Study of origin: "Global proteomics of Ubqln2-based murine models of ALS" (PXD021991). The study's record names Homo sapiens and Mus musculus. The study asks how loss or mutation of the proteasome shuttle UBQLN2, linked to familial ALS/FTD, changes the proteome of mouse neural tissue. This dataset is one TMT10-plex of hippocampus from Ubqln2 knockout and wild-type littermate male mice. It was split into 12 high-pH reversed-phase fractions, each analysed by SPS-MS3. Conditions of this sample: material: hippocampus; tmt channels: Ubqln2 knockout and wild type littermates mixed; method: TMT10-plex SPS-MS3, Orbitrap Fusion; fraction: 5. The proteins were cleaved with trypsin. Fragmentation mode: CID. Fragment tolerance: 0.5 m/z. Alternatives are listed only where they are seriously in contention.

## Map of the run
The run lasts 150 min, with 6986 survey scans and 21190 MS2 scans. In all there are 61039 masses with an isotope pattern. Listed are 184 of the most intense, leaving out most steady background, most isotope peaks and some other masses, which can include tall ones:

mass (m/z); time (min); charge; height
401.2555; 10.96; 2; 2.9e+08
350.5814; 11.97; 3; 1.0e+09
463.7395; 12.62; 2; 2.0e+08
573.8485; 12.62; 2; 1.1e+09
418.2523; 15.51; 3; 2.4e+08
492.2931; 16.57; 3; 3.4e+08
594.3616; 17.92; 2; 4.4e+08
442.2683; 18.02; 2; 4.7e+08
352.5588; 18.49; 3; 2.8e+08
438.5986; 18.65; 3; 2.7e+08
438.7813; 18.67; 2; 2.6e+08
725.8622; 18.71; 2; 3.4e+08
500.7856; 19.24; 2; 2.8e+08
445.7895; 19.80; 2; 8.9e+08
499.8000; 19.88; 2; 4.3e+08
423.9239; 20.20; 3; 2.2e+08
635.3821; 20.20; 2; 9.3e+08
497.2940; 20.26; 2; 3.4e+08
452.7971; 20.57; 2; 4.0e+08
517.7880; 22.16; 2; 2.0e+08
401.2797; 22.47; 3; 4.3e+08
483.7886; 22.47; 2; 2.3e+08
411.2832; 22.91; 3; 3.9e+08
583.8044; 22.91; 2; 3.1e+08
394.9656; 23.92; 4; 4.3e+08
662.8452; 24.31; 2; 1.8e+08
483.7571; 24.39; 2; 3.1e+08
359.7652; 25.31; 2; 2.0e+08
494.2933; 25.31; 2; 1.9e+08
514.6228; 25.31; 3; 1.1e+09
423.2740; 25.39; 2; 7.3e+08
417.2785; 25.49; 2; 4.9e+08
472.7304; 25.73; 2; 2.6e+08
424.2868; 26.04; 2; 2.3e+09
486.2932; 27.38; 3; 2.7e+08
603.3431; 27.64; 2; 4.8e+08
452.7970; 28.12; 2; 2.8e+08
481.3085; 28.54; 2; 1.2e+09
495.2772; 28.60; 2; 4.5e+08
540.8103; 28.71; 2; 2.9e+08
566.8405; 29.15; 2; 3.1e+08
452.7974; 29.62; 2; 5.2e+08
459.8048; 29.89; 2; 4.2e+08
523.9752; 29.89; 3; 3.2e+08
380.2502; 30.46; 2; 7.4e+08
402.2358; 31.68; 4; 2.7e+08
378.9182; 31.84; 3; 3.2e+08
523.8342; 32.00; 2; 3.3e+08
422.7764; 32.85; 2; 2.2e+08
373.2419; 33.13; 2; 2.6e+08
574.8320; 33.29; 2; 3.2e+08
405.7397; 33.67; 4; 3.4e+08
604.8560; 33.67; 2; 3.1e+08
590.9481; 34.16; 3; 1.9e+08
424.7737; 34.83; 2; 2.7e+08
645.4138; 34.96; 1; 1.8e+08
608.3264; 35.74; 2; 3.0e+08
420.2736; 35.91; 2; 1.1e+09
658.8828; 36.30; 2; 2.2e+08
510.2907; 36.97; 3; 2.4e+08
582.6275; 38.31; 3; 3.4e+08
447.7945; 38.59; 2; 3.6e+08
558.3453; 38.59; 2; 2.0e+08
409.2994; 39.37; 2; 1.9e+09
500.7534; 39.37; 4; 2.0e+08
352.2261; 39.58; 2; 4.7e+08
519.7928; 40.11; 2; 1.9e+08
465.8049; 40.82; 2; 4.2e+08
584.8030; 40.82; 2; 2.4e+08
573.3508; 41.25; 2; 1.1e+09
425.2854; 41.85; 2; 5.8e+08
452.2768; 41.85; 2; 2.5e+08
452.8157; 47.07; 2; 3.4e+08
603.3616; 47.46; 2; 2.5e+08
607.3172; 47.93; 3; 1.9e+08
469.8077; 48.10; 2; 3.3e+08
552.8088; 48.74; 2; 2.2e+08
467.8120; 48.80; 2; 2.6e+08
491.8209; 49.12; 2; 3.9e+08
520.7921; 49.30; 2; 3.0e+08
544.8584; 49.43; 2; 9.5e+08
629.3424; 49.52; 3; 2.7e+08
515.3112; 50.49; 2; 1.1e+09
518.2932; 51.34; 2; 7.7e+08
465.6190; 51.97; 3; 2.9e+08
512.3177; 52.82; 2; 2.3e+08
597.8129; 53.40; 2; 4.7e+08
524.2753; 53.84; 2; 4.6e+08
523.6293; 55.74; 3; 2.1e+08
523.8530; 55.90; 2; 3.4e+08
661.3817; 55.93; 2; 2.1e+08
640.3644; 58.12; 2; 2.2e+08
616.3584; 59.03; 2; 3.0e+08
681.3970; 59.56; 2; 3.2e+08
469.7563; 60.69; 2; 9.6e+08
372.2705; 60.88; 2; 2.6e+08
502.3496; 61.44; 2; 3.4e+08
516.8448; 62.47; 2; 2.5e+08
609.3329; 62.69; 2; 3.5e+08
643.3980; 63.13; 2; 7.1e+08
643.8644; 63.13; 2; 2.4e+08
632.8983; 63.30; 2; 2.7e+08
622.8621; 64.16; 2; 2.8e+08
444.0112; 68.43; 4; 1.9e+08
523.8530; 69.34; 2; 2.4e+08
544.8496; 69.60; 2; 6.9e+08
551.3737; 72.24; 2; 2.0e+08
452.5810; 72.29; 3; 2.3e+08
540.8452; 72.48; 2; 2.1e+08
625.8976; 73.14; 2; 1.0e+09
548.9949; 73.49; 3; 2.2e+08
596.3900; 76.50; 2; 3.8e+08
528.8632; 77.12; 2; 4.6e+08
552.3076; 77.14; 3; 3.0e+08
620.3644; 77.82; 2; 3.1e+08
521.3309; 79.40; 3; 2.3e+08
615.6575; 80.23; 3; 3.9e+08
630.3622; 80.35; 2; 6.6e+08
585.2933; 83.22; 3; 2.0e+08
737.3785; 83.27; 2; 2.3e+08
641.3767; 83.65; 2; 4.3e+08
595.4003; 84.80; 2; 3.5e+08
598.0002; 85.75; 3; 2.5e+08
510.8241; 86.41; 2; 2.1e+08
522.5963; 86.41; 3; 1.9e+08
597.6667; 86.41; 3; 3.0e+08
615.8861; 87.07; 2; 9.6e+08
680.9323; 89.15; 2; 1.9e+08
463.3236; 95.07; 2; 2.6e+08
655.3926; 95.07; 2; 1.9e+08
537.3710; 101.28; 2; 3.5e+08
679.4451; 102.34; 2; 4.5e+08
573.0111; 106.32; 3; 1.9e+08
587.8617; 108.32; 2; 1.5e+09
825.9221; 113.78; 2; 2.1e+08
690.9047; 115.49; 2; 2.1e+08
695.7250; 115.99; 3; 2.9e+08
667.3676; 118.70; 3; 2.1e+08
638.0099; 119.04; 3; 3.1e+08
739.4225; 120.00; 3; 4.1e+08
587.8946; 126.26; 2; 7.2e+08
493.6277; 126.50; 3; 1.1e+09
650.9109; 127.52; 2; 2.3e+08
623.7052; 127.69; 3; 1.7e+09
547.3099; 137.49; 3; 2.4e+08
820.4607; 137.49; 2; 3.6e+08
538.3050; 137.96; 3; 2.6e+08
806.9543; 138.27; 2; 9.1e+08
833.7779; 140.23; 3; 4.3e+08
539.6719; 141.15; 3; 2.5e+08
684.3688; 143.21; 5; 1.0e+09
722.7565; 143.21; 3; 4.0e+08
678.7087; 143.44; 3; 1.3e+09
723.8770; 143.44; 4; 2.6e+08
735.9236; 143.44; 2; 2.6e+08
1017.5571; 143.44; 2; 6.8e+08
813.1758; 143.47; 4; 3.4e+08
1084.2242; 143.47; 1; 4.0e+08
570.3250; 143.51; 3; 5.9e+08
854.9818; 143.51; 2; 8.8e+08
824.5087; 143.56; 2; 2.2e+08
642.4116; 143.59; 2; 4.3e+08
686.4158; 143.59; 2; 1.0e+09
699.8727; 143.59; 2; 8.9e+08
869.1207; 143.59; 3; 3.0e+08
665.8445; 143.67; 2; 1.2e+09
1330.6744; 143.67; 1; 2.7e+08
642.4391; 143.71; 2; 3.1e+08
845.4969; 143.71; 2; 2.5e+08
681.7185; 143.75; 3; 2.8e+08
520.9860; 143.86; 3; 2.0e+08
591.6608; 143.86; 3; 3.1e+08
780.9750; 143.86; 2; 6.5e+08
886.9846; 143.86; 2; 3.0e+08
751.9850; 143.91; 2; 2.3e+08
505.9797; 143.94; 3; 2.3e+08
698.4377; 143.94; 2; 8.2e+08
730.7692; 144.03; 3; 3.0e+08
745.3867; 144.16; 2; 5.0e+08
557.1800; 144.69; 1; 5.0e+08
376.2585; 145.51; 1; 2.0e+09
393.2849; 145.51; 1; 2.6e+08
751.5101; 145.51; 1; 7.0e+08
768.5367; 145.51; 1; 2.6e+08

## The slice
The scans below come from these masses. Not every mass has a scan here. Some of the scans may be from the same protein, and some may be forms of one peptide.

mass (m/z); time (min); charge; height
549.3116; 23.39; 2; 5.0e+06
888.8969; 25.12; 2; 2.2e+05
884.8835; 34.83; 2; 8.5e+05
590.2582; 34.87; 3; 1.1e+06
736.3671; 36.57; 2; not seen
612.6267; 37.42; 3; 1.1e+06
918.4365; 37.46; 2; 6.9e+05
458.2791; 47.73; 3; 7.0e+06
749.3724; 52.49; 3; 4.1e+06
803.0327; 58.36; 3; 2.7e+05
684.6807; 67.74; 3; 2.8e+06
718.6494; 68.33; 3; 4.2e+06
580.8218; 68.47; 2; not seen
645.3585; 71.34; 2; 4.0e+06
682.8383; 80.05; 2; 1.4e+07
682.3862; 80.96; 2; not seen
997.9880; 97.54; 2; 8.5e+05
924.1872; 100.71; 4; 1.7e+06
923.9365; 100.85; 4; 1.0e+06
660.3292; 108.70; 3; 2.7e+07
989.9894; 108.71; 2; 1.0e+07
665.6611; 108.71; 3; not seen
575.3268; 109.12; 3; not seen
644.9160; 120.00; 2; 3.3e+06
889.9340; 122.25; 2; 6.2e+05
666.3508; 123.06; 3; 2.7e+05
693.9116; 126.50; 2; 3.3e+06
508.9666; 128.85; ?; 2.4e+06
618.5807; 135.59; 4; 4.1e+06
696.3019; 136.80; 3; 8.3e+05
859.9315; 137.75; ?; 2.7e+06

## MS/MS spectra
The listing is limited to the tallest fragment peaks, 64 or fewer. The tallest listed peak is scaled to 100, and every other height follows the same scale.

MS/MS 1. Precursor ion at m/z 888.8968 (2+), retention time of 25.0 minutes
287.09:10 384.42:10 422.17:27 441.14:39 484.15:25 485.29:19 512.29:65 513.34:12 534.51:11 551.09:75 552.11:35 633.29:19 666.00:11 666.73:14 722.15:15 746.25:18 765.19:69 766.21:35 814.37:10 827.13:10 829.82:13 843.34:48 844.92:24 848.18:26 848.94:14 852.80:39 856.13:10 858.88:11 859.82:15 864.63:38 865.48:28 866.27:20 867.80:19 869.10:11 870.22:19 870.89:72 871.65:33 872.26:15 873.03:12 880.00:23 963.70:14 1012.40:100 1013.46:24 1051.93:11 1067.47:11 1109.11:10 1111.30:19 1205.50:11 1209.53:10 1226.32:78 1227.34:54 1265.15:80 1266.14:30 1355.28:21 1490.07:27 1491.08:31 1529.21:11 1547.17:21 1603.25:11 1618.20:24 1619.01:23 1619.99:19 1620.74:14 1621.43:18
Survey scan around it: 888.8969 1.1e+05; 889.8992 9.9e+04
Peptide matches:
1) [+229.1629]-GPGAPC[+57.0215]QDVDEC[+57.0215]SR - 99%
Peak labels: 287.09 -> b(1); 422.17 -> y(3); 441.14 -> b(3); 484.15 -> a(4); 512.29 -> b(4); 513.34 -> b(4) iso1; 551.09 -> y(4); 552.11 -> y(4) iso1; 633.29 -> y(10) 2+; 666.00 -> y(5); 765.19 -> y(6); 766.21 -> y(6) iso1; 880.00 -> prec-H2O 2+; 1012.40 -> b(8); 1013.46 -> b(8) iso1; 1111.30 -> b(9); 1209.53 -> b(10)-NH3; 1226.32 -> b(10); 1227.34 -> b(10) iso1; 1265.15 -> y(10); 1266.14 -> y(10) iso1

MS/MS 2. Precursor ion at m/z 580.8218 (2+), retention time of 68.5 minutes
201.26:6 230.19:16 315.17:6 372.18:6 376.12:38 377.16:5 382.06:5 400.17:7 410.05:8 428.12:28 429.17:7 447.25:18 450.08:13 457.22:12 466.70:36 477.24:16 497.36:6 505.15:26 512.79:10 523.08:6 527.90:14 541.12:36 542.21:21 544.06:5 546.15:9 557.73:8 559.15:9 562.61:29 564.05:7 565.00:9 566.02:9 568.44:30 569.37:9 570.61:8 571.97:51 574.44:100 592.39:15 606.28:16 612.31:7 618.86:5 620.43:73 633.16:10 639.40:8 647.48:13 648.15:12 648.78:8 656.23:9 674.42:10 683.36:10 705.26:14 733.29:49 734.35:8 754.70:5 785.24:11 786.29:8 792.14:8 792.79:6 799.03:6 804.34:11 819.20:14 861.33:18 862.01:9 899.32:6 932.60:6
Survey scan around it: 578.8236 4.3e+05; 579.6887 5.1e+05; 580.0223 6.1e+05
Peptide matches:
1) DLAGALDEK[+229.1629] - 99%
Peak labels: 376.12 -> y(1); 377.16 -> y(1) iso1; 400.17 -> a(5); 410.05 -> b(5)-H2O; 428.12 -> b(5); 429.17 -> b(5) iso1; 466.70 -> y(7) 2+; 505.15 -> y(2); 541.12 -> b(6); 571.97 -> prec-H2O 2+; 656.23 -> b(7); 733.29 -> y(4); 734.35 -> y(4) iso1; 785.24 -> b(8); 804.34 -> y(5); 861.33 -> y(6)

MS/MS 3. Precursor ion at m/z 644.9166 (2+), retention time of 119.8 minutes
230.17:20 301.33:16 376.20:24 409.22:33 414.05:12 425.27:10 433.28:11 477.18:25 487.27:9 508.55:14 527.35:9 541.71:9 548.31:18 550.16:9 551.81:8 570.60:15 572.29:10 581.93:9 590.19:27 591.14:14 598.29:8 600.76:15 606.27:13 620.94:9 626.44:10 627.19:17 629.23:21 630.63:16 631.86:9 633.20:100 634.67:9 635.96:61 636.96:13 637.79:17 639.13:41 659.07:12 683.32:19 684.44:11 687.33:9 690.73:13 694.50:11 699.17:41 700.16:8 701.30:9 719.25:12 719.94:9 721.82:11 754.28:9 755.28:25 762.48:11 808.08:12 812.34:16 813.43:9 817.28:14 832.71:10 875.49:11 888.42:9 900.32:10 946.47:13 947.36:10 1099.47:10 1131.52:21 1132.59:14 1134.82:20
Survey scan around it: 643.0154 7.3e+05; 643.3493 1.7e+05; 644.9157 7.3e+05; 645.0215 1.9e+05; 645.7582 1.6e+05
Peptide matches:
1) [+229.1629]-INIIETK[+229.1629] - 75%
2) [+229.1629]-LNLLETK[+229.1629] - 15%
These differ only by I and L, which have the same mass.
Peak labels for the leading candidate: 376.20 -> y(1); 477.18 -> y(2); 606.27 -> y(3); 635.96 -> prec-H2O 2+; 683.32 -> b(4); 684.44 -> b(4) iso1; 701.30 -> y(4)-H2O; 719.25 -> y(4); 812.34 -> b(5); 813.43 -> b(5) iso1; 946.47 -> y(6); 947.36 -> y(6) iso1

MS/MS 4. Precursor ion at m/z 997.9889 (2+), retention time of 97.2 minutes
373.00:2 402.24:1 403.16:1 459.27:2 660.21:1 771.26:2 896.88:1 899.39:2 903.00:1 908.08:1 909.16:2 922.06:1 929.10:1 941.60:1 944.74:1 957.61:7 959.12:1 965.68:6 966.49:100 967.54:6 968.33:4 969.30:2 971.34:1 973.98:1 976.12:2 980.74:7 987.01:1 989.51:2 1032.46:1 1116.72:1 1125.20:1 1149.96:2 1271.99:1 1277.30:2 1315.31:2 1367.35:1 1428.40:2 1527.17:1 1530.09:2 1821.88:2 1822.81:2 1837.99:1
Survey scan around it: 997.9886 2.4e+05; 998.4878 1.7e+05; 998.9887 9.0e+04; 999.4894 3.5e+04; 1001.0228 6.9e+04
Peptide matches:
1) [+229.1629]-TAGPQSQVLC[+57.0215]GVM[+15.9949]MDR - 50%
2) [+229.1629]-TAGPQSQVLC[+57.0215]GVMM[+15.9949]DR - 40%
Too few site-determining ions to place the modification firmly.
Peak labels for the leading candidate: 459.27 -> b(3)

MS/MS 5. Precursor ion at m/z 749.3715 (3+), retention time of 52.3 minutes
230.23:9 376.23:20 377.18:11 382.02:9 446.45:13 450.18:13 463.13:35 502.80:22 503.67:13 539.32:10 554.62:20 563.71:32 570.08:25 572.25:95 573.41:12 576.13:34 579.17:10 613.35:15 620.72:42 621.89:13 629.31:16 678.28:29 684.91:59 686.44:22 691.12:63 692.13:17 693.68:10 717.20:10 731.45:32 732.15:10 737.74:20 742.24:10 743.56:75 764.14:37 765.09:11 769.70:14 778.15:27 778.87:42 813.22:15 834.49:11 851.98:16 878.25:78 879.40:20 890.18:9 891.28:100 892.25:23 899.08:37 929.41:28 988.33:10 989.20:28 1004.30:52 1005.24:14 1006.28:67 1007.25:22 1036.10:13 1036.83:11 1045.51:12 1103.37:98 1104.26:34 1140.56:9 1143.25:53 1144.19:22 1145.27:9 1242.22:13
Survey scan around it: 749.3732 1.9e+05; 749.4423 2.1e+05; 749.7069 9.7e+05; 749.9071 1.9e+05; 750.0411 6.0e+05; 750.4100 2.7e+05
Peptide matches:
1) [+229.1629]-SSTADAELVHQNGQEFQR - 99%
Peak labels: 450.18 -> y(3); 572.25 -> y(9) 2+; 576.13 -> b(4); 579.17 -> y(4); 620.72 -> b(10) 2+; 678.28 -> y(11) 2+; 684.91 -> b(11) 2+; 691.12 -> b(5); 692.13 -> b(5) iso1; 743.56 -> prec-H2O 3+; 764.14 -> y(6); 765.09 -> y(6) iso1; 778.87 -> y(13) 2+; 834.49 -> b(14) 2+; 878.25 -> y(7); 879.40 -> y(7) iso1; 891.28 -> b(7); 892.25 -> b(7) iso1; 899.08 -> b(15) 2+; 1004.30 -> b(8); 1005.24 -> b(8) iso1; 1006.28 -> y(8); 1007.25 -> y(8) iso1; 1036.83 -> b(17) 2+; 1103.37 -> b(9); 1104.26 -> b(9) iso1; 1143.25 -> y(9); 1144.19 -> y(9) iso1

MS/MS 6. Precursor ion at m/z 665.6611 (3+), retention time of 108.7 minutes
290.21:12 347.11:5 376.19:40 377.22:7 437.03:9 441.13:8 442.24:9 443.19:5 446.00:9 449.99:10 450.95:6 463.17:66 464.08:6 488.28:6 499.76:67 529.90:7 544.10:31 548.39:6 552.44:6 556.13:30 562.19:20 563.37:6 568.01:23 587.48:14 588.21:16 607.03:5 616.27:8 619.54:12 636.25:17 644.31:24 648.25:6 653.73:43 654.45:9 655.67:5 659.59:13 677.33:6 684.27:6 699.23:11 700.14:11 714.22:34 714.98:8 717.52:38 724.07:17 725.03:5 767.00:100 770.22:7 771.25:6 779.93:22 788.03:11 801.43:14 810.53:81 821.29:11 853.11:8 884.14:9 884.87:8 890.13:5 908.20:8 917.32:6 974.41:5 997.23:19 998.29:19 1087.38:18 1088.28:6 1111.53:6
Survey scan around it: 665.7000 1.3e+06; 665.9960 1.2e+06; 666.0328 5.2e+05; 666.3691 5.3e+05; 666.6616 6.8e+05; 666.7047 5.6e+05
Peptide matches:
1) [+229.1629]-TAGPQSQVLC[+57.0215]GVMM[+15.9949]DR - 80%
2) [+229.1629]-TAGPQSQVLC[+57.0215]GVM[+15.9949]MDR - 10%
Too few site-determining ions to place the modification firmly.
Peak labels for the leading candidate: 290.21 -> y(2); 437.03 -> y(3); 441.13 -> b(3)-H2O; 499.76 -> b(8) 2+; 556.13 -> b(4) or b(9) 2+; 568.01 -> y(4); 636.25 -> b(10) 2+; 659.59 -> prec-H2O 3+; 684.27 -> b(5); 714.22 -> b(12) 2+; 724.07 -> y(6); 725.03 -> y(6) iso1; 779.93 -> b(13) 2+; 884.14 -> y(7); 997.23 -> y(8); 998.29 -> b(8); 1111.53 -> b(9)

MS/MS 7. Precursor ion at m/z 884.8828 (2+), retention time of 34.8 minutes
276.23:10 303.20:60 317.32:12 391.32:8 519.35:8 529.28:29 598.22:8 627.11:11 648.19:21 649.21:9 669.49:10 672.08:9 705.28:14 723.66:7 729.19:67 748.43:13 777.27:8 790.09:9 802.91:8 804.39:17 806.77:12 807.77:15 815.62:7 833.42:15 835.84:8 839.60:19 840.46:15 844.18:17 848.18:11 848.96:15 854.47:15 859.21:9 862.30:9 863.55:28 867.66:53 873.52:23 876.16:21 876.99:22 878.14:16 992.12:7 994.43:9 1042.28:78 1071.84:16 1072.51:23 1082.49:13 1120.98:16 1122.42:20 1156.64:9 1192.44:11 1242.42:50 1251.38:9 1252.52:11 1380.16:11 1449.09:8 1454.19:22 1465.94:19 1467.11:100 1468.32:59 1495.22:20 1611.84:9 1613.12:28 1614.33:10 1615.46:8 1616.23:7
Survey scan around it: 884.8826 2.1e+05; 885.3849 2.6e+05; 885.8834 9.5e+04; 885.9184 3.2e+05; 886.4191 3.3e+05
Peptide matches:
1) [+229.1629]-C[+57.0215]EEGWTGAAC[+57.0215]DQR - 90%
Peak labels: 303.20 -> y(2); 519.35 -> b(2); 648.19 -> b(3); 705.28 -> b(4); 777.27 -> y(7); 992.12 -> b(6)

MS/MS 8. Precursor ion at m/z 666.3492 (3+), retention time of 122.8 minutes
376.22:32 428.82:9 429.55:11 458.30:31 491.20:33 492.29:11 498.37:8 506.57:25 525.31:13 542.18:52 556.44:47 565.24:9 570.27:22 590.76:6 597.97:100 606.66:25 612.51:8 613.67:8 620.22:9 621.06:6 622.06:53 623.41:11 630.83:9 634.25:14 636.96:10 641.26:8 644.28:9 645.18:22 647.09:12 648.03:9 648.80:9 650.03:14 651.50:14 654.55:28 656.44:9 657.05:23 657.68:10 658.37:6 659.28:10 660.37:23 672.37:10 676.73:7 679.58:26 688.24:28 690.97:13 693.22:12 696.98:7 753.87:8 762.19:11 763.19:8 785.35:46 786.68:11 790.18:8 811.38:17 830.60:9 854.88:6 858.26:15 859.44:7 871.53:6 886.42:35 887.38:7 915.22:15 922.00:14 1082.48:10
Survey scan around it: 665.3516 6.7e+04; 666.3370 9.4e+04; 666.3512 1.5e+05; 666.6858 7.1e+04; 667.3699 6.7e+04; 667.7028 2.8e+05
Peptide matches:
1) [+229.1629]-TGHFWGPVTYMDK[+229.1629] - 99%
Peak labels: 376.22 -> y(1); 458.30 -> b(6) 2+; 491.20 -> y(2); 492.29 -> y(2) iso1; 506.57 -> b(7) 2+; 525.31 -> b(3); 542.18 -> y(7) 2+; 556.44 -> b(8) 2+ or y(12) 3+; 570.27 -> y(8) 2+; 597.97 -> b(9)-H2O 2+; 606.66 -> b(9) 2+; 622.06 -> y(3); 660.37 -> prec-H2O 3+; 672.37 -> b(4); 688.24 -> b(10) 2+; 753.87 -> b(11) 2+; 785.35 -> y(4); 811.38 -> b(12) 2+; 858.26 -> b(5); 859.44 -> b(5) iso1; 886.42 -> y(5); 887.38 -> y(5) iso1; 915.22 -> b(6); 1082.48 -> y(7)

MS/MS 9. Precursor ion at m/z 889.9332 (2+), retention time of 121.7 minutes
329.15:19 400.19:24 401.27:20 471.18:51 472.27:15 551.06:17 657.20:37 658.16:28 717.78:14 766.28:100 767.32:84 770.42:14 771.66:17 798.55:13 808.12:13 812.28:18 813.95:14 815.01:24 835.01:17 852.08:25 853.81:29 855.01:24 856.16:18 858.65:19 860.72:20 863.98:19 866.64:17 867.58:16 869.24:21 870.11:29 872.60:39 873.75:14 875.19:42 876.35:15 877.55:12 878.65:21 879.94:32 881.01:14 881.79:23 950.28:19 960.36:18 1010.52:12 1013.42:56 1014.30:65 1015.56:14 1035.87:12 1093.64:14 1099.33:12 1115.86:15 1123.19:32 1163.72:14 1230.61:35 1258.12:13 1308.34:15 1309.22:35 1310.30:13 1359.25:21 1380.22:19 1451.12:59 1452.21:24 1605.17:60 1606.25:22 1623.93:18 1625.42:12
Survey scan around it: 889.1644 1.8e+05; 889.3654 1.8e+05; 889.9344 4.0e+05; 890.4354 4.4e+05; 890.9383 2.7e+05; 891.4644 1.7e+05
Peptide matches:
1) [+229.1629]-VAAWLQDSEEMDR - 99%
Peak labels: 329.15 -> b(1); 400.19 -> b(2); 471.18 -> b(3); 472.27 -> b(3) iso1; 657.20 -> b(4); 766.28 -> y(6); 770.42 -> b(5); 1013.42 -> b(7); 1308.34 -> y(10)

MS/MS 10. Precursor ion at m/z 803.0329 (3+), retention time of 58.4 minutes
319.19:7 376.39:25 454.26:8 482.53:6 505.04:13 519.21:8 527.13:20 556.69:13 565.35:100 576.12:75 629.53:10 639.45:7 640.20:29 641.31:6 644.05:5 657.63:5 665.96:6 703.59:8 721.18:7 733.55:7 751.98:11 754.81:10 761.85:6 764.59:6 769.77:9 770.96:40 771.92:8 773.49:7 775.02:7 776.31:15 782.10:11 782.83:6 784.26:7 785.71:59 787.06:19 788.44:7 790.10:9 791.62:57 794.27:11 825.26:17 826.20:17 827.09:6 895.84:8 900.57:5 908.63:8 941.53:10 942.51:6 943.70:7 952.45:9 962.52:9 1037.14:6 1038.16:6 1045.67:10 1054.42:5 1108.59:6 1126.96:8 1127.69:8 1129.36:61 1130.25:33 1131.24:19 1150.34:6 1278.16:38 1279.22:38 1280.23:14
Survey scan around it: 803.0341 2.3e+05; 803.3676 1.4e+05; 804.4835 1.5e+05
Peptide matches:
1) [+229.1629]-STC[+57.0215]SC[+57.0215]PDLQPNGQDLGESGR - 90%
Peak labels: 319.19 -> y(3); 505.04 -> y(5); 519.21 -> b(7) 2+; 565.35 -> y(11) 2+; 629.53 -> y(12) 2+; 782.83 -> y(15)-H2O 2+; 791.62 -> y(15) 2+; 825.26 -> b(5); 1045.67 -> y(19) 2+; 1129.36 -> y(11); 1130.25 -> y(11) iso1; 1150.34 -> b(8); 1278.16 -> b(9); 1279.22 -> b(9) iso1

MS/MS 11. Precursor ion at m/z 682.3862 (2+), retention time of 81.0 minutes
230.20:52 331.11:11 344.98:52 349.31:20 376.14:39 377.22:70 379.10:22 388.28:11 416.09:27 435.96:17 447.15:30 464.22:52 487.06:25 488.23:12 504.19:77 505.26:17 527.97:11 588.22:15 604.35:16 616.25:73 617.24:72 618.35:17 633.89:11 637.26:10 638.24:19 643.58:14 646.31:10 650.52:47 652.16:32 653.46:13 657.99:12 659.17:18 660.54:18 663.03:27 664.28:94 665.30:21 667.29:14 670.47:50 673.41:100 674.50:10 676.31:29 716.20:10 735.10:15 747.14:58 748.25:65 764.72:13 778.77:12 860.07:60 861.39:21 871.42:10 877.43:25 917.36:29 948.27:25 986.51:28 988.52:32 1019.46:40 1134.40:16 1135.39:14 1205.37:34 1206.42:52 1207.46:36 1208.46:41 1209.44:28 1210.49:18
Peptide matches:
1) [+229.1629]-DAAEMLGAK[+229.1629] - 99%
Peak labels: 344.98 -> b(1); 376.14 -> y(1); 388.28 -> a(2); 416.09 -> b(2); 447.15 -> y(2); 487.06 -> b(3); 504.19 -> y(3); 505.26 -> y(3) iso1; 616.25 -> b(4); 617.24 -> y(4); 618.35 -> y(4) iso1; 673.41 -> prec-H2O 2+; 747.14 -> b(5); 748.25 -> y(5); 877.43 -> y(6); 917.36 -> b(7); 948.27 -> y(7); 988.52 -> b(8); 1019.46 -> y(8)

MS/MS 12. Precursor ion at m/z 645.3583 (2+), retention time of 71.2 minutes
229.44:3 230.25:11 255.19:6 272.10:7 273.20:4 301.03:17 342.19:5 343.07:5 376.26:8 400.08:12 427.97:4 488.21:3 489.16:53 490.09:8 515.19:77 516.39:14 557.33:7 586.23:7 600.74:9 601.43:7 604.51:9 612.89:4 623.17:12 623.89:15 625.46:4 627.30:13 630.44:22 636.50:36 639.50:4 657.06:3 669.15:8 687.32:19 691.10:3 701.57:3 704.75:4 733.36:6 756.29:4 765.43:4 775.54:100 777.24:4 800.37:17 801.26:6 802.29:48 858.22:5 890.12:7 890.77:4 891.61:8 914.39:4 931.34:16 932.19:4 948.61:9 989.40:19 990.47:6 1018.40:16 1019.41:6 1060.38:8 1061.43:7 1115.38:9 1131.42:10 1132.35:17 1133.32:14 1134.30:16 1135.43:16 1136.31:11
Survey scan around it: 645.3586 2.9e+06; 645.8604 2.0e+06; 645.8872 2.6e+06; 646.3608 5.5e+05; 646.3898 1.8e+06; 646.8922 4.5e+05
Peptide matches:
1) [+229.1629]-AVDATLMSPR - 99%
Peak labels: 272.10 -> y(2); 301.03 -> b(1); 400.08 -> b(2); 490.09 -> y(4); 515.19 -> b(3); 516.39 -> b(3) iso1; 636.50 -> prec-H2O 2+; 687.32 -> b(5); 775.54 -> y(7); 800.37 -> b(6); 801.26 -> b(6) iso1; 931.34 -> b(7); 932.19 -> b(7) iso1; 989.40 -> y(9); 1018.40 -> b(8); 1019.41 -> b(8) iso1; 1115.38 -> b(9)

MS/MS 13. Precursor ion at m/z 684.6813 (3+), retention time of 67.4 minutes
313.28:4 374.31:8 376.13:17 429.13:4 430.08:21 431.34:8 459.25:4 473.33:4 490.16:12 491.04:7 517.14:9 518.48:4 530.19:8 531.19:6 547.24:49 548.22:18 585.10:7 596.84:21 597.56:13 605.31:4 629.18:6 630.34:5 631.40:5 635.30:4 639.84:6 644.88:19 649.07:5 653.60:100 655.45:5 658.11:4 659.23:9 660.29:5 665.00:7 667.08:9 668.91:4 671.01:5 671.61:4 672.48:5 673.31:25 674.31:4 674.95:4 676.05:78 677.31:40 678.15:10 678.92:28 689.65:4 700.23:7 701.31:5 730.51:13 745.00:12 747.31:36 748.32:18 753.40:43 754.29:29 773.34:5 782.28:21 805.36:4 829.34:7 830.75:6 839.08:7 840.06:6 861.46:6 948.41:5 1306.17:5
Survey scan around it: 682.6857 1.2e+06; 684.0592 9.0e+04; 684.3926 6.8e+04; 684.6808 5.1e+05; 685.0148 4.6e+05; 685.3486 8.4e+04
Peptide matches:
1) [+229.1629]-SISC[+57.0215]PSC[+57.0215]NGLAEGNK[+229.1629] - 99%
Peak labels: 376.13 -> y(1); 430.08 -> b(2); 459.25 -> y(7) 2+; 490.16 -> y(2); 517.14 -> b(3); 530.19 -> y(3)-NH3; 547.24 -> y(3); 548.22 -> y(3) iso1; 596.84 -> b(9) 2+; 639.84 -> y(10) 2+; 653.60 -> b(10) 2+; 659.23 -> b(4)-H2O or y(4)-NH3; 676.05 -> y(4); 677.31 -> b(4); 678.15 -> b(4) iso1; 678.92 -> prec-H2O 3+; 747.31 -> y(5); 748.32 -> y(5) iso1; 753.40 -> b(12) 2+; 782.28 -> b(13) 2+

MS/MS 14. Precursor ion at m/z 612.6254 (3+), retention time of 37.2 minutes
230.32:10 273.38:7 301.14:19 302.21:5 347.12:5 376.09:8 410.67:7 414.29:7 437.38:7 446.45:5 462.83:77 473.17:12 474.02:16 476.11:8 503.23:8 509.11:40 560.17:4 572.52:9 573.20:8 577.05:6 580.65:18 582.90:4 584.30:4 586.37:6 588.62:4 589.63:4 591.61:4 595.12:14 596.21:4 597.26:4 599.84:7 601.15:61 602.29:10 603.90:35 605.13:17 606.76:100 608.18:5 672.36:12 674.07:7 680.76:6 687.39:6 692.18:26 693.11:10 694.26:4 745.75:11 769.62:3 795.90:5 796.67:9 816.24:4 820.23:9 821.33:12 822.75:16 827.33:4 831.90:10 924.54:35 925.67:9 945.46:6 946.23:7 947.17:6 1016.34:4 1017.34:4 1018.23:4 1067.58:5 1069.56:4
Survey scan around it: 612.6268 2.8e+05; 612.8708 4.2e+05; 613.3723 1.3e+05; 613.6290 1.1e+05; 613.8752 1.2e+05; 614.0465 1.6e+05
Peptide matches:
1) [+229.1629]-C[+57.0215]LPSEEAQSEETAR - 99%
Peak labels: 347.12 -> y(3); 410.67 -> y(7) 2+; 473.17 -> b(6) 2+; 476.11 -> y(4); 503.23 -> b(2); 509.11 -> b(7) 2+; 572.52 -> b(8) 2+; 606.76 -> prec-H2O 3+; 680.76 -> b(10) 2+; 687.39 -> b(4); 692.18 -> y(6); 693.11 -> y(6) iso1; 745.75 -> b(11) 2+; 795.90 -> b(12) 2+; 816.24 -> b(5); 820.23 -> y(7); 945.46 -> b(6); 1016.34 -> b(7)

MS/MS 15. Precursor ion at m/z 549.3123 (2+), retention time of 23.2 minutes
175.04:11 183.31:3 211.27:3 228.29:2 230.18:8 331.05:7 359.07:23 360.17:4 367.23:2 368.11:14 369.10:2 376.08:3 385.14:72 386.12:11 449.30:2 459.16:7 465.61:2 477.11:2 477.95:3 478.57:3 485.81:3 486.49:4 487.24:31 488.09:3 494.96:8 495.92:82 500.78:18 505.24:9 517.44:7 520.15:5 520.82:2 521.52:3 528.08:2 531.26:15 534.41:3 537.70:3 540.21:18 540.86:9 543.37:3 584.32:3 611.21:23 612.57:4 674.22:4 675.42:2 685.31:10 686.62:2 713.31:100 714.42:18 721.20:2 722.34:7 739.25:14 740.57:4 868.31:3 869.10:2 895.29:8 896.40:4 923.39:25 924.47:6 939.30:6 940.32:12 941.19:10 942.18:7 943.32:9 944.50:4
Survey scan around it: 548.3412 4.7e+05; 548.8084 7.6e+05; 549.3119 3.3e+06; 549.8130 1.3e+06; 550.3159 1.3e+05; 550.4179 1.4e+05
Peptide matches:
1) [+229.1629]-EQPEPLR - 90%
Peak labels: 175.04 -> y(1); 331.05 -> a(1); 359.07 -> b(1); 360.17 -> b(1) iso1; 367.23 -> y(3)-H2O; 368.11 -> y(3)-NH3; 369.10 -> y(3)-NH3 iso1; 385.14 -> y(3); 386.12 -> y(3) iso1; 459.16 -> a(2); 487.24 -> b(2); 488.09 -> b(2) iso1; 540.21 -> prec-H2O 2+; 584.32 -> b(3); 611.21 -> y(5); 685.31 -> a(4); 713.31 -> b(4); 714.42 -> b(4) iso1; 721.20 -> y(6)-H2O; 722.34 -> y(6)-NH3; 739.25 -> y(6); 923.39 -> b(6); 924.47 -> b(6) iso1

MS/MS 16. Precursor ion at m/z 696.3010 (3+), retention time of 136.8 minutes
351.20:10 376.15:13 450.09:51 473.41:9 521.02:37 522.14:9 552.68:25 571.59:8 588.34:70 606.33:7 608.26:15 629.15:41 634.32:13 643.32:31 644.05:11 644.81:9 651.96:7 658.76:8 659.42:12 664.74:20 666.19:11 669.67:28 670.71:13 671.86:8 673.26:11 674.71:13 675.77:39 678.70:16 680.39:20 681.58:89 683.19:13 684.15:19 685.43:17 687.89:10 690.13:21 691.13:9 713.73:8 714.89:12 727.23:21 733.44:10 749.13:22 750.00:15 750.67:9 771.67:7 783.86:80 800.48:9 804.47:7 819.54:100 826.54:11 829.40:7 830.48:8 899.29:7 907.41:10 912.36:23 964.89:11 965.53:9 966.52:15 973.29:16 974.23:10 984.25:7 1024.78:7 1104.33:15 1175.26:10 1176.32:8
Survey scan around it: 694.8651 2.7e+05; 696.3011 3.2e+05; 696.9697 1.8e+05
Peptide matches:
1) [+229.1629]-C[+57.0215]FSSDFMAYDIAC[+57.0215]DR - 99%
Peak labels: 450.09 -> y(3); 521.02 -> y(4); 522.14 -> y(4) iso1; 552.68 -> b(7) 2+; 588.34 -> b(8) 2+; 606.33 -> b(3)-H2O; 634.32 -> y(5); 669.67 -> b(9) 2+; 727.23 -> b(10) 2+; 749.13 -> y(6); 783.86 -> b(11) 2+; 819.54 -> b(12) 2+; 899.29 -> b(13) 2+; 912.36 -> y(7); 973.29 -> b(6); 974.23 -> b(6) iso1; 1104.33 -> b(7); 1175.26 -> b(8); 1176.32 -> b(8) iso1

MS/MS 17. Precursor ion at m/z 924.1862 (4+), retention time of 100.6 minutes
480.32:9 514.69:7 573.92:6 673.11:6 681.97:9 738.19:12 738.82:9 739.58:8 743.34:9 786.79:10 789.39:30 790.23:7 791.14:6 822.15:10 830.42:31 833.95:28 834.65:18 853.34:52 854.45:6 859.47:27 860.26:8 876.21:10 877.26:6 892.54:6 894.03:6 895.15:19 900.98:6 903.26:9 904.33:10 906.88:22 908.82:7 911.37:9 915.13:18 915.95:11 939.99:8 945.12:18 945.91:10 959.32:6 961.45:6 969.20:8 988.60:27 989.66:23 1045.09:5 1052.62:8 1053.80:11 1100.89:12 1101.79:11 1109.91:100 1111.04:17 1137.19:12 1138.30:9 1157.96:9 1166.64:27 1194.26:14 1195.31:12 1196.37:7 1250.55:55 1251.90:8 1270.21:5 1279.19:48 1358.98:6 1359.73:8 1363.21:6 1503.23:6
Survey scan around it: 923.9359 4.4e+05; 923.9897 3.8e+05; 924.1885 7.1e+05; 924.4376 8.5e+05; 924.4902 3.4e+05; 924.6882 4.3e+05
Peptide matches: unidentified

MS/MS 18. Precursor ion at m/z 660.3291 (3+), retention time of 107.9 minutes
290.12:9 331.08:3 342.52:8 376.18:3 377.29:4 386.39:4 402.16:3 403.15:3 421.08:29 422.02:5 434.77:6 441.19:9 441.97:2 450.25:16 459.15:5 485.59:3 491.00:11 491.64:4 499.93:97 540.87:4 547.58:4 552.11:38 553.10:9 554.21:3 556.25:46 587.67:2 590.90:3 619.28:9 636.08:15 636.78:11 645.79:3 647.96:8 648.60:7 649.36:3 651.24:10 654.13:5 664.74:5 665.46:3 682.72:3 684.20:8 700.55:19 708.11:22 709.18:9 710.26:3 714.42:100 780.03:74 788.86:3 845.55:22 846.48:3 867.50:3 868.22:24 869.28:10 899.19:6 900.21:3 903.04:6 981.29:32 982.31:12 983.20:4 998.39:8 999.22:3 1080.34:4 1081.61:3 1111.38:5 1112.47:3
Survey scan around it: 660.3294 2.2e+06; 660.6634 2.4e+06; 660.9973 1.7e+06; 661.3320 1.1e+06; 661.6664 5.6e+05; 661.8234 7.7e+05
Peptide matches:
1) [+229.1629]-TAGPQSQVLC[+57.0215]GVMMDR - 99%
Peak labels: 290.12 -> y(2); 331.08 -> b(1); 402.16 -> b(2); 421.08 -> y(3); 422.02 -> y(3) iso1; 441.19 -> b(3)-H2O; 450.25 -> b(7) 2+; 459.15 -> b(3); 491.00 -> y(8) 2+ or b(8)-H2O 2+; 499.93 -> b(8) 2+; 540.87 -> y(9) 2+; 552.11 -> y(4); 553.10 -> y(4) iso1; 556.25 -> b(4) or b(9) 2+; 636.08 -> b(10) 2+; 647.96 -> y(11) 2+; 651.24 -> y(5); 664.74 -> b(11) 2+; 684.20 -> b(5); 708.11 -> y(6); 709.18 -> y(6) iso1; 714.42 -> b(12) 2+; 780.03 -> b(13) 2+; 845.55 -> b(14) 2+; 868.22 -> y(7); 869.28 -> y(7) iso1; 981.29 -> y(8); 982.31 -> y(8) iso1; 998.39 -> b(8); 999.22 -> b(8) iso1; 1080.34 -> y(9)

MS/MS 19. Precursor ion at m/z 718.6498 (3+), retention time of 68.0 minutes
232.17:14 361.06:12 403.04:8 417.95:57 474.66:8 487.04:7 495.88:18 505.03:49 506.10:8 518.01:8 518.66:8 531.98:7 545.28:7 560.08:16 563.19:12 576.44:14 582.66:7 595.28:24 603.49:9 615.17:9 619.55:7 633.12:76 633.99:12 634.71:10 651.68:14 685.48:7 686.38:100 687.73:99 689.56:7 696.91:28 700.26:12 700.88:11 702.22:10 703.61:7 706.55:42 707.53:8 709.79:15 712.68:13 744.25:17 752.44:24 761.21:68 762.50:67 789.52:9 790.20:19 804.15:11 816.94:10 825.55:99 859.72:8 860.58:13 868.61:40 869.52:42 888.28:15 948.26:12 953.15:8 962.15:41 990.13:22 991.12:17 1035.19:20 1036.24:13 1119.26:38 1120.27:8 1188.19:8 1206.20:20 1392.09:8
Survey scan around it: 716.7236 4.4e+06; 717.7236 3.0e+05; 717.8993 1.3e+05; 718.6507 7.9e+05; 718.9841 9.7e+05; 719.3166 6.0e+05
Peptide matches:
1) [+229.1629]-NSNSDGWESWEGASGEGR - 99%
Peak labels: 361.06 -> y(3); 403.04 -> a(2); 417.95 -> y(4); 474.66 -> y(9) 2+; 487.04 -> y(5)-H2O; 505.03 -> y(5); 506.10 -> y(5) iso1; 518.01 -> y(10) 2+; 560.08 -> b(8) 2+; 582.66 -> y(11) 2+; 603.49 -> b(9) 2+; 615.17 -> b(4)-NH3 or y(7)-H2O; 633.12 -> y(7); 633.99 -> y(7) iso1; 687.73 -> b(10)-H2O 2+; 696.91 -> b(10) 2+; 712.68 -> prec-H2O 3+; 761.21 -> b(11) 2+; 790.20 -> b(12) 2+; 804.15 -> b(6); 825.55 -> b(13) 2+; 859.72 -> b(14)-H2O 2+; 868.61 -> b(14) 2+; 888.28 -> b(15)-H2O 2+; 948.26 -> y(9); 962.15 -> b(16) 2+; 990.13 -> b(17) 2+ or b(7); 1035.19 -> y(10); 1036.24 -> y(10) iso1; 1119.26 -> b(8); 1120.27 -> b(8) iso1; 1206.20 -> b(9)

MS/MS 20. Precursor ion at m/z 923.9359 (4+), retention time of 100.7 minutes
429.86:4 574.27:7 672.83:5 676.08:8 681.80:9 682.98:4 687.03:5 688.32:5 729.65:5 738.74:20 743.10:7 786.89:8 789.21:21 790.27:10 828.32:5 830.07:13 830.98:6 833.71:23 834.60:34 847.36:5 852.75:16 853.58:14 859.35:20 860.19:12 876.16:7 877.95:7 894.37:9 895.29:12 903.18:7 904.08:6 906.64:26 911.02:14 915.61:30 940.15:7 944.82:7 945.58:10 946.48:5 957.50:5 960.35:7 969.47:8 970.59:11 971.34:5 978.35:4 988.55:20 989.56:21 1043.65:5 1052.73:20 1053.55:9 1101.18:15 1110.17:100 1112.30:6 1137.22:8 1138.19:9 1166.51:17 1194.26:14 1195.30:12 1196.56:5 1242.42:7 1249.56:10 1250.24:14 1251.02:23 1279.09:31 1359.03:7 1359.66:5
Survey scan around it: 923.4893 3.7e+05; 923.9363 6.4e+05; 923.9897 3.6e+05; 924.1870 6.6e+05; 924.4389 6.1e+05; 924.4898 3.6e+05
Peptide matches:
1) [+229.1629]-SETEISTC[+57.0215]GPALNQSTESSPSIATVC[+57.0215]HSEEVR - 90%
Peak labels: 743.10 -> y(13) 2+; 830.07 -> y(15) 2+; 852.75 -> y(24) 3+; 894.37 -> y(16) 2+; 988.55 -> y(18) 2+; 1052.73 -> y(19) 2+ or b(18)-H2O 2+; 1166.51 -> y(21) 2+ or a(9); 1250.24 -> y(23) 2+; 1279.09 -> y(24) 2+

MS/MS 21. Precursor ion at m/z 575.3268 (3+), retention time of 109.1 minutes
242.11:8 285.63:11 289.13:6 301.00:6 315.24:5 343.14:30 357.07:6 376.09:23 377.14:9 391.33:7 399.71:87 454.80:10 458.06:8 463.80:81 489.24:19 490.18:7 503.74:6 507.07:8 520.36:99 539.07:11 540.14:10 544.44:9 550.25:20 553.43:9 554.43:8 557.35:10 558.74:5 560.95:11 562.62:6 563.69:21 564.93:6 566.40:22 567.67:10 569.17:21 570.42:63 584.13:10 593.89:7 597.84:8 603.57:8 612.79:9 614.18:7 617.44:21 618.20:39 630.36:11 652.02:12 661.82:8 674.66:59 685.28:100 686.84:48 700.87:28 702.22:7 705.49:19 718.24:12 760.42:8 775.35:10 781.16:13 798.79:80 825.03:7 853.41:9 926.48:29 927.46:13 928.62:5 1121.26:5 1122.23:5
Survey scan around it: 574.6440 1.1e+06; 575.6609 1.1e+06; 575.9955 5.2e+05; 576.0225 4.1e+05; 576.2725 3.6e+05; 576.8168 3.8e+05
Peptide matches:
1) [+229.1629]-NGVNALQLDPALNR - 99%
Peak labels: 285.63 -> y(5) 2+; 289.13 -> y(2); 343.14 -> y(6) 2+ or b(5) 2+; 399.71 -> y(7) 2+; 454.80 -> b(7)-H2O 2+ or y(8)-H2O 2+; 463.80 -> y(8) 2+ or b(7) 2+; 520.36 -> y(9) 2+ or b(8) 2+; 570.42 -> y(5); 612.79 -> y(11) 2+; 614.18 -> b(4); 617.44 -> b(10)-H2O 2+; 661.82 -> b(11) 2+; 685.28 -> y(6) or b(5); 718.24 -> b(12) 2+; 775.35 -> b(13) 2+; 926.48 -> y(8) or b(7)

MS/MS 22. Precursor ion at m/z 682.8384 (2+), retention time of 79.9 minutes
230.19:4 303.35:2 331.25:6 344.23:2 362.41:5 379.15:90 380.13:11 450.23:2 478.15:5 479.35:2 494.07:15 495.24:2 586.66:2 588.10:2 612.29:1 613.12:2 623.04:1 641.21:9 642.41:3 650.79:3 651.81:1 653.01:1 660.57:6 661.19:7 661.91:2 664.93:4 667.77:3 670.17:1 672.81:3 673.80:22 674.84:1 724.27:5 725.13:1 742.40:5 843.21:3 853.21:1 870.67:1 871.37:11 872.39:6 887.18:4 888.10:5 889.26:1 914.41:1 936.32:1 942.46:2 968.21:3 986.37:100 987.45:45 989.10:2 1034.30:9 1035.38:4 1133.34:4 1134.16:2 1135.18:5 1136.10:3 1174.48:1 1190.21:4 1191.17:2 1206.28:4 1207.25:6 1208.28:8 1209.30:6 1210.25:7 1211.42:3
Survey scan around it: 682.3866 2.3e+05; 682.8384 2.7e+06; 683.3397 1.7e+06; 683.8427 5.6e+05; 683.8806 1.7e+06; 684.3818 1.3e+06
Peptide matches:
1) [+229.1629]-TFYTEDFGR - 99%
Peak labels: 331.25 -> b(1); 379.15 -> y(3); 380.13 -> y(3) iso1; 478.15 -> b(2); 479.35 -> b(2) iso1; 494.07 -> y(4); 495.24 -> y(4) iso1; 613.12 -> a(3); 641.21 -> b(3); 673.80 -> prec-H2O 2+; 742.40 -> b(4); 871.37 -> b(5); 872.39 -> b(5) iso1; 887.18 -> y(7); 986.37 -> b(6); 987.45 -> b(6) iso1; 1034.30 -> y(8); 1035.38 -> y(8) iso1; 1133.34 -> b(7); 1134.16 -> b(7) iso1

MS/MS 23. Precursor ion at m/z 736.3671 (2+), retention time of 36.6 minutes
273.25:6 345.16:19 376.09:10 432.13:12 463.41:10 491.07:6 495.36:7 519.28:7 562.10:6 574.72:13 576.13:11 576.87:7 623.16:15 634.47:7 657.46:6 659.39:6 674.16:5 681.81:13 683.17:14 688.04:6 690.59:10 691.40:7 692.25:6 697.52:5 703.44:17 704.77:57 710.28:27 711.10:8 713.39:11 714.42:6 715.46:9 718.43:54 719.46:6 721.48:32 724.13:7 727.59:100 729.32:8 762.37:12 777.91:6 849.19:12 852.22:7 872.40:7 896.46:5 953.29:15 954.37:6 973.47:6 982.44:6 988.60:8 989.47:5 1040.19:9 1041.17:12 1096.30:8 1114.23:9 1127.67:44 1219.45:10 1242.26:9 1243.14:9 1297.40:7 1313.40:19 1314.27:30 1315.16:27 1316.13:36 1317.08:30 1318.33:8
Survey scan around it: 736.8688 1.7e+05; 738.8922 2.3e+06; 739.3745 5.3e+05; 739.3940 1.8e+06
Peptide matches:
1) [+229.1629]-DSSGWSC[+57.0215]SK[+229.1629] - 99%
Peak labels: 345.16 -> b(1); 376.09 -> y(1); 432.13 -> b(2); 463.41 -> y(2); 491.07 -> a(3); 519.28 -> b(3); 576.13 -> b(4); 623.16 -> y(3); 710.28 -> y(4); 711.10 -> y(4) iso1; 727.59 -> prec-H2O 2+; 762.37 -> b(5); 849.19 -> b(6); 896.46 -> y(5); 953.29 -> y(6); 954.37 -> y(6) iso1; 1040.19 -> y(7); 1096.30 -> b(8); 1127.67 -> y(8)

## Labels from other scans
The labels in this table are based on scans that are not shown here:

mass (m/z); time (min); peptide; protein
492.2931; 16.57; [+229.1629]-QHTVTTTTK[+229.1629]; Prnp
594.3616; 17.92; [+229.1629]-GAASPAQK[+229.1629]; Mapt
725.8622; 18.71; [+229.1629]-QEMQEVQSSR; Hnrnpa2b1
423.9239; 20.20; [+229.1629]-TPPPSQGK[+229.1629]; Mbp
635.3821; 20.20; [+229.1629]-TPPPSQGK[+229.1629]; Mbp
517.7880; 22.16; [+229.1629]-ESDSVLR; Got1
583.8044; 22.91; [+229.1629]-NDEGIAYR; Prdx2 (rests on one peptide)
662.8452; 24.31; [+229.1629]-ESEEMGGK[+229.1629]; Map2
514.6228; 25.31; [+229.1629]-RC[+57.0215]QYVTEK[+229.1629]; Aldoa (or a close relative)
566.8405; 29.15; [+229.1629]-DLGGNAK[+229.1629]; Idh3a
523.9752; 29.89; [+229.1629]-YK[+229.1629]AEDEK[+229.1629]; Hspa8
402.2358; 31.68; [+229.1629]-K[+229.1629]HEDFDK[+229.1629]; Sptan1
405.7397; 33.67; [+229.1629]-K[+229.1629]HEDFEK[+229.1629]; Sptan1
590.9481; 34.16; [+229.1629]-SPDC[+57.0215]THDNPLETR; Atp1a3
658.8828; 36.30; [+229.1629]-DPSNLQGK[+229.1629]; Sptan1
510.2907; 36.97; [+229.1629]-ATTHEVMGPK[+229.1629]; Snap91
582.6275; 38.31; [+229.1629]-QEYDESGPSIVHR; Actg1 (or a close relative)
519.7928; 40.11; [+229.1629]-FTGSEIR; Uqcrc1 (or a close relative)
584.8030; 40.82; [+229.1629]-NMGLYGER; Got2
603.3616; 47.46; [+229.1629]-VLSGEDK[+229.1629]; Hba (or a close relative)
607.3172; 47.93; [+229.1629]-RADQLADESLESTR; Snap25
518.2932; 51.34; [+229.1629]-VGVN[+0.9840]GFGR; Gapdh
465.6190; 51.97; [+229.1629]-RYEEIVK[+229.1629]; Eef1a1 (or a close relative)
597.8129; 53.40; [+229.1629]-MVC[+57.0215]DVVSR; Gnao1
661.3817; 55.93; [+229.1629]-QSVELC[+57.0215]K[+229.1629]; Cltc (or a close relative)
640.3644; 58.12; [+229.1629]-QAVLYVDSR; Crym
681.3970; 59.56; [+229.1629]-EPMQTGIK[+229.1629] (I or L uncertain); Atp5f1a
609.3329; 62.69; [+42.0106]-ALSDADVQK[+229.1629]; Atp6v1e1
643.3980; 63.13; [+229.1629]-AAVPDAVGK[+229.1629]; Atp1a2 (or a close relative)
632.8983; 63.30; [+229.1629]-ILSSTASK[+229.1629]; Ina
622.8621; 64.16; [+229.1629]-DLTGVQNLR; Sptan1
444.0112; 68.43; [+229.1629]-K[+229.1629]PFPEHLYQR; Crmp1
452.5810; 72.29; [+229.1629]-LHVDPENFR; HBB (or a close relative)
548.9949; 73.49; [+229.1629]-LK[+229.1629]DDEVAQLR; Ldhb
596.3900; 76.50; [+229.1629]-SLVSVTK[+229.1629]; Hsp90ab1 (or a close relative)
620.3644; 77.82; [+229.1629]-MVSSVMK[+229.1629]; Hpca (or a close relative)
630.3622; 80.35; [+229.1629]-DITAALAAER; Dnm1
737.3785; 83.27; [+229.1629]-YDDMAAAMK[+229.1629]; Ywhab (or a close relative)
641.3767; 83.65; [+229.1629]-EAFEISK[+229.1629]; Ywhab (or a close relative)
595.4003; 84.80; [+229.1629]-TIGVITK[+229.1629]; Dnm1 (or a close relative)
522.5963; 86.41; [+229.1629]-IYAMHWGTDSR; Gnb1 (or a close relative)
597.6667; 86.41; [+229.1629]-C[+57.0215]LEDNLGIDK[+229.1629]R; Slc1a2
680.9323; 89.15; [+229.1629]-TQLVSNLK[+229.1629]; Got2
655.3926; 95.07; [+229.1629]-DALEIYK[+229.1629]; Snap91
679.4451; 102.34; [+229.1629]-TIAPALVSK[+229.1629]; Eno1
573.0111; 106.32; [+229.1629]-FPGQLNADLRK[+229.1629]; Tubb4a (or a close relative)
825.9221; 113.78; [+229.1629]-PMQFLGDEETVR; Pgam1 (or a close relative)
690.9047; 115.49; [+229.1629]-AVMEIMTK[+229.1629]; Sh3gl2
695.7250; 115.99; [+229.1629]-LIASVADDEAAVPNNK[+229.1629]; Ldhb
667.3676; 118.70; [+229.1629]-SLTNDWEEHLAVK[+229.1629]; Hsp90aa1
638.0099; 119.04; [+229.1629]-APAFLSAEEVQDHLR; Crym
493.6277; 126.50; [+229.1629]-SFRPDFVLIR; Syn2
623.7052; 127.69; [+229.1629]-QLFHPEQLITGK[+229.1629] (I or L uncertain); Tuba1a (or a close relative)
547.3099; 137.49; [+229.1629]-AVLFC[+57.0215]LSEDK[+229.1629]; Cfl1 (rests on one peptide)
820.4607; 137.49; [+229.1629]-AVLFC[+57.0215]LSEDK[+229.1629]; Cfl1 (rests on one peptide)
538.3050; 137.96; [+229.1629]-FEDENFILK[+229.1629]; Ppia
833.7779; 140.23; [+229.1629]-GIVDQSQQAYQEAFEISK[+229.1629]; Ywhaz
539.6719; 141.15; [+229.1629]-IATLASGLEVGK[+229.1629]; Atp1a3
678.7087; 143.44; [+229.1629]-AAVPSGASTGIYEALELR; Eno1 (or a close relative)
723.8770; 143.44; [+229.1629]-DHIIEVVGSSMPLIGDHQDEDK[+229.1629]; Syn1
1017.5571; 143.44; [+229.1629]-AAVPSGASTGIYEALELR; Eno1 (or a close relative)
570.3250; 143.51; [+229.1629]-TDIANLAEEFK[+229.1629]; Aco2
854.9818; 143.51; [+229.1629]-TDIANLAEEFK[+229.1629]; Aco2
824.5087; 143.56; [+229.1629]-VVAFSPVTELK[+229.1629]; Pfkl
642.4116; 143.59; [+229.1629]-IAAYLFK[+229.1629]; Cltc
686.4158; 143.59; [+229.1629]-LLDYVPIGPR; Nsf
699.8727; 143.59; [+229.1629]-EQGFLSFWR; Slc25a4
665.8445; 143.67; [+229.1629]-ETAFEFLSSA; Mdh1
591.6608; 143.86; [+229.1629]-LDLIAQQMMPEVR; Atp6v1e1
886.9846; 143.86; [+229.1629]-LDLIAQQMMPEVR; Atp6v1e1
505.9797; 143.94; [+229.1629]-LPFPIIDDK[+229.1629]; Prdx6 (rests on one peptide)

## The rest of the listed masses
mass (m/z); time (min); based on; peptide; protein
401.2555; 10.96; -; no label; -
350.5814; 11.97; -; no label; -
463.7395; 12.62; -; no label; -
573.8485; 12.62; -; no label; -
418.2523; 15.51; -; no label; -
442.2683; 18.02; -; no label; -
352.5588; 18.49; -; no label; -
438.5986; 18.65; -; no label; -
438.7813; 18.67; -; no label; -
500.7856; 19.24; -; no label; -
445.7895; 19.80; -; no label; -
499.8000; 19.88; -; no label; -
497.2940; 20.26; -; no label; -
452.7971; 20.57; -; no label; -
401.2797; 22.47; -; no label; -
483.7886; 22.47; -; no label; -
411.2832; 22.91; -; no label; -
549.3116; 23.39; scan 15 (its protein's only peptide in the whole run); [+229.1629]-EQPEPLR; Arhgef17 (rests on one peptide)
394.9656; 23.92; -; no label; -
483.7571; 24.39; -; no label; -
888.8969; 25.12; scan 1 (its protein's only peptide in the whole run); [+229.1629]-GPGAPC[+57.0215]QDVDEC[+57.0215]SR; Ltbp4 (rests on one peptide)
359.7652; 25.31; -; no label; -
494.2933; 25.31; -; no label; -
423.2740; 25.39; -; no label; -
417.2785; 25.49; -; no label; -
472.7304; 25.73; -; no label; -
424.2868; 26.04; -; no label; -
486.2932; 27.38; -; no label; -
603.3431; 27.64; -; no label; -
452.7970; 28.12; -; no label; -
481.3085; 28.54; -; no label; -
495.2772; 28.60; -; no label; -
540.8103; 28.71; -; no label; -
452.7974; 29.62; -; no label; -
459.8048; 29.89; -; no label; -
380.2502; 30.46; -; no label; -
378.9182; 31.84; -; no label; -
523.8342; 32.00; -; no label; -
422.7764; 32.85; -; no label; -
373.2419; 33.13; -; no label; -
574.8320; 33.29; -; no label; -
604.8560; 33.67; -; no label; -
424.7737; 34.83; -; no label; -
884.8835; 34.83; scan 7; [+229.1629]-C[+57.0215]EEGWTGAAC[+57.0215]DQR; Tenm2
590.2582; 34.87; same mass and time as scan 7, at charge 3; [+229.1629]-C[+57.0215]EEGWTGAAC[+57.0215]DQR; Tenm2
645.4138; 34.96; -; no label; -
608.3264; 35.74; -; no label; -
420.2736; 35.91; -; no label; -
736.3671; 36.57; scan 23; [+229.1629]-DSSGWSC[+57.0215]SK[+229.1629]; Ddx3y
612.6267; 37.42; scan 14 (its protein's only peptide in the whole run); [+229.1629]-C[+57.0215]LPSEEAQSEETAR; Wwox (rests on one peptide)
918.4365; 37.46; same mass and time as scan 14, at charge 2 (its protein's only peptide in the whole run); [+229.1629]-C[+57.0215]LPSEEAQSEETAR; Wwox (rests on one peptide)
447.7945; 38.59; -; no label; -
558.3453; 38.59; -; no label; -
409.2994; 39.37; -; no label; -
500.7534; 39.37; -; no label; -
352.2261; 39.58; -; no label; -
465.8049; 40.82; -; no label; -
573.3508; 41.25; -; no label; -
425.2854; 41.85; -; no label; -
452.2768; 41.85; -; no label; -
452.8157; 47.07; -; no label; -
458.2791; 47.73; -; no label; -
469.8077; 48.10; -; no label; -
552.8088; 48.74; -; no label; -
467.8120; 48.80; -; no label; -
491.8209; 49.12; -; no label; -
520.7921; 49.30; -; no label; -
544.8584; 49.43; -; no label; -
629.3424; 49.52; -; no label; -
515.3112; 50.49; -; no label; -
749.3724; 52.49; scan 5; [+229.1629]-SSTADAELVHQNGQEFQR; Pja2
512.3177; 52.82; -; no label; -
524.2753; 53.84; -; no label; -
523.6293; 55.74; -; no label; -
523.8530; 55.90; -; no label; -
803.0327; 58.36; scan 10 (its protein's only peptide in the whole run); [+229.1629]-STC[+57.0215]SC[+57.0215]PDLQPNGQDLGESGR; Nrdc (rests on one peptide)
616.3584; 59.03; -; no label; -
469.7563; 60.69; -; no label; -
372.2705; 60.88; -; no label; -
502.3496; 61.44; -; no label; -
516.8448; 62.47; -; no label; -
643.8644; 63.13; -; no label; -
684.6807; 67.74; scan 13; [+229.1629]-SISC[+57.0215]PSC[+57.0215]NGLAEGNK[+229.1629]; Tenm2
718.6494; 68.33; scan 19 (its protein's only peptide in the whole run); [+229.1629]-NSNSDGWESWEGASGEGR; Arfgap1 (rests on one peptide)
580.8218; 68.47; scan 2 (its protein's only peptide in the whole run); DLAGALDEK[+229.1629]; Arl8a (rests on one peptide)
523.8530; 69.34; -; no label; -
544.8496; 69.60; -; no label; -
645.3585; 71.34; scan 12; [+229.1629]-AVDATLMSPR; Tenm2
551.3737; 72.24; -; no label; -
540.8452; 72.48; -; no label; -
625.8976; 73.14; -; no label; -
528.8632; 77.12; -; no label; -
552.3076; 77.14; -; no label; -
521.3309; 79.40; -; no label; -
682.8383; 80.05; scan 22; [+229.1629]-TFYTEDFGR; Ajm1
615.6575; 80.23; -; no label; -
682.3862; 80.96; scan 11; [+229.1629]-DAAEMLGAK[+229.1629]; Kif3b
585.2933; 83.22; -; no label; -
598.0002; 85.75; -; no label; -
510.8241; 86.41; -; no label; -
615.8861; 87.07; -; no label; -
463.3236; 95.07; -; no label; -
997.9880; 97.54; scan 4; [+229.1629]-TAGPQSQVLC[+57.0215]GVM[+15.9949]MDR (site uncertain); Add1
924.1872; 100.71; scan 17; no label; -
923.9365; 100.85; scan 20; [+229.1629]-SETEISTC[+57.0215]GPALNQSTESSPSIATVC[+57.0215]HSEEVR; Pja2
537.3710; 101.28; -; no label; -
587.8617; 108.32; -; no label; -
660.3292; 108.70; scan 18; [+229.1629]-TAGPQSQVLC[+57.0215]GVMMDR; Add1
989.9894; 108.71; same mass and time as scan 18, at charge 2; [+229.1629]-TAGPQSQVLC[+57.0215]GVMMDR; Add1
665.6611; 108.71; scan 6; [+229.1629]-TAGPQSQVLC[+57.0215]GVMM[+15.9949]DR (site uncertain); Add1
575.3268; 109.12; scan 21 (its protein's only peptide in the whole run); [+229.1629]-NGVNALQLDPALNR; Wdr48 (rests on one peptide)
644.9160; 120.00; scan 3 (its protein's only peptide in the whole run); [+229.1629]-INIIETK[+229.1629] (I or L uncertain); OPHN1 (or a close relative) (rests on one peptide)
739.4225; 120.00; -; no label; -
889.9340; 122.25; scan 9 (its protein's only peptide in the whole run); [+229.1629]-VAAWLQDSEEMDR; Osbpl6 (rests on one peptide)
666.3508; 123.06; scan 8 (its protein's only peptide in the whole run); [+229.1629]-TGHFWGPVTYMDK[+229.1629]; Slc25a25 (or a close relative) (rests on one peptide)
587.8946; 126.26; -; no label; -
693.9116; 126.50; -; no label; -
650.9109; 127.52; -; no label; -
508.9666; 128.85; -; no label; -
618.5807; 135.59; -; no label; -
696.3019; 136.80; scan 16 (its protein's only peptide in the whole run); [+229.1629]-C[+57.0215]FSSDFMAYDIAC[+57.0215]DR; Atrn (rests on one peptide)
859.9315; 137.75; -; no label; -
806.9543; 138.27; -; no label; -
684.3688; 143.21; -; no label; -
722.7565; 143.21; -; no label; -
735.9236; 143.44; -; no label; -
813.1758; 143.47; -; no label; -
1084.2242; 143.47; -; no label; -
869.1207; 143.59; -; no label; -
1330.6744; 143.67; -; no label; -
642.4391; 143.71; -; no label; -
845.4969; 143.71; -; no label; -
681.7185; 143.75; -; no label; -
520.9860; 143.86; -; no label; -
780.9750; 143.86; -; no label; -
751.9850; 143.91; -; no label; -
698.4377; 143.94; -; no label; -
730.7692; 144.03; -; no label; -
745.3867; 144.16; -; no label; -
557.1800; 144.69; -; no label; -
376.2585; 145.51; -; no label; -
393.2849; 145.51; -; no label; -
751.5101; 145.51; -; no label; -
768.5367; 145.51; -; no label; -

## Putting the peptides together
- Scans 5 and 20: 2 peptides of E3 ubiquitin-protein ligase Praja-2 (Pja2, Q80U04). These scans cover residues 98-129 and 240-257 of its 707 residues.
- Scans 7, 12 and 13: 3 peptides of Teneurin-2 (Tenm2, Q9WTS5). These scans cover residues 755-767, 1212-1226 and 1340-1349 of its 2764 residues.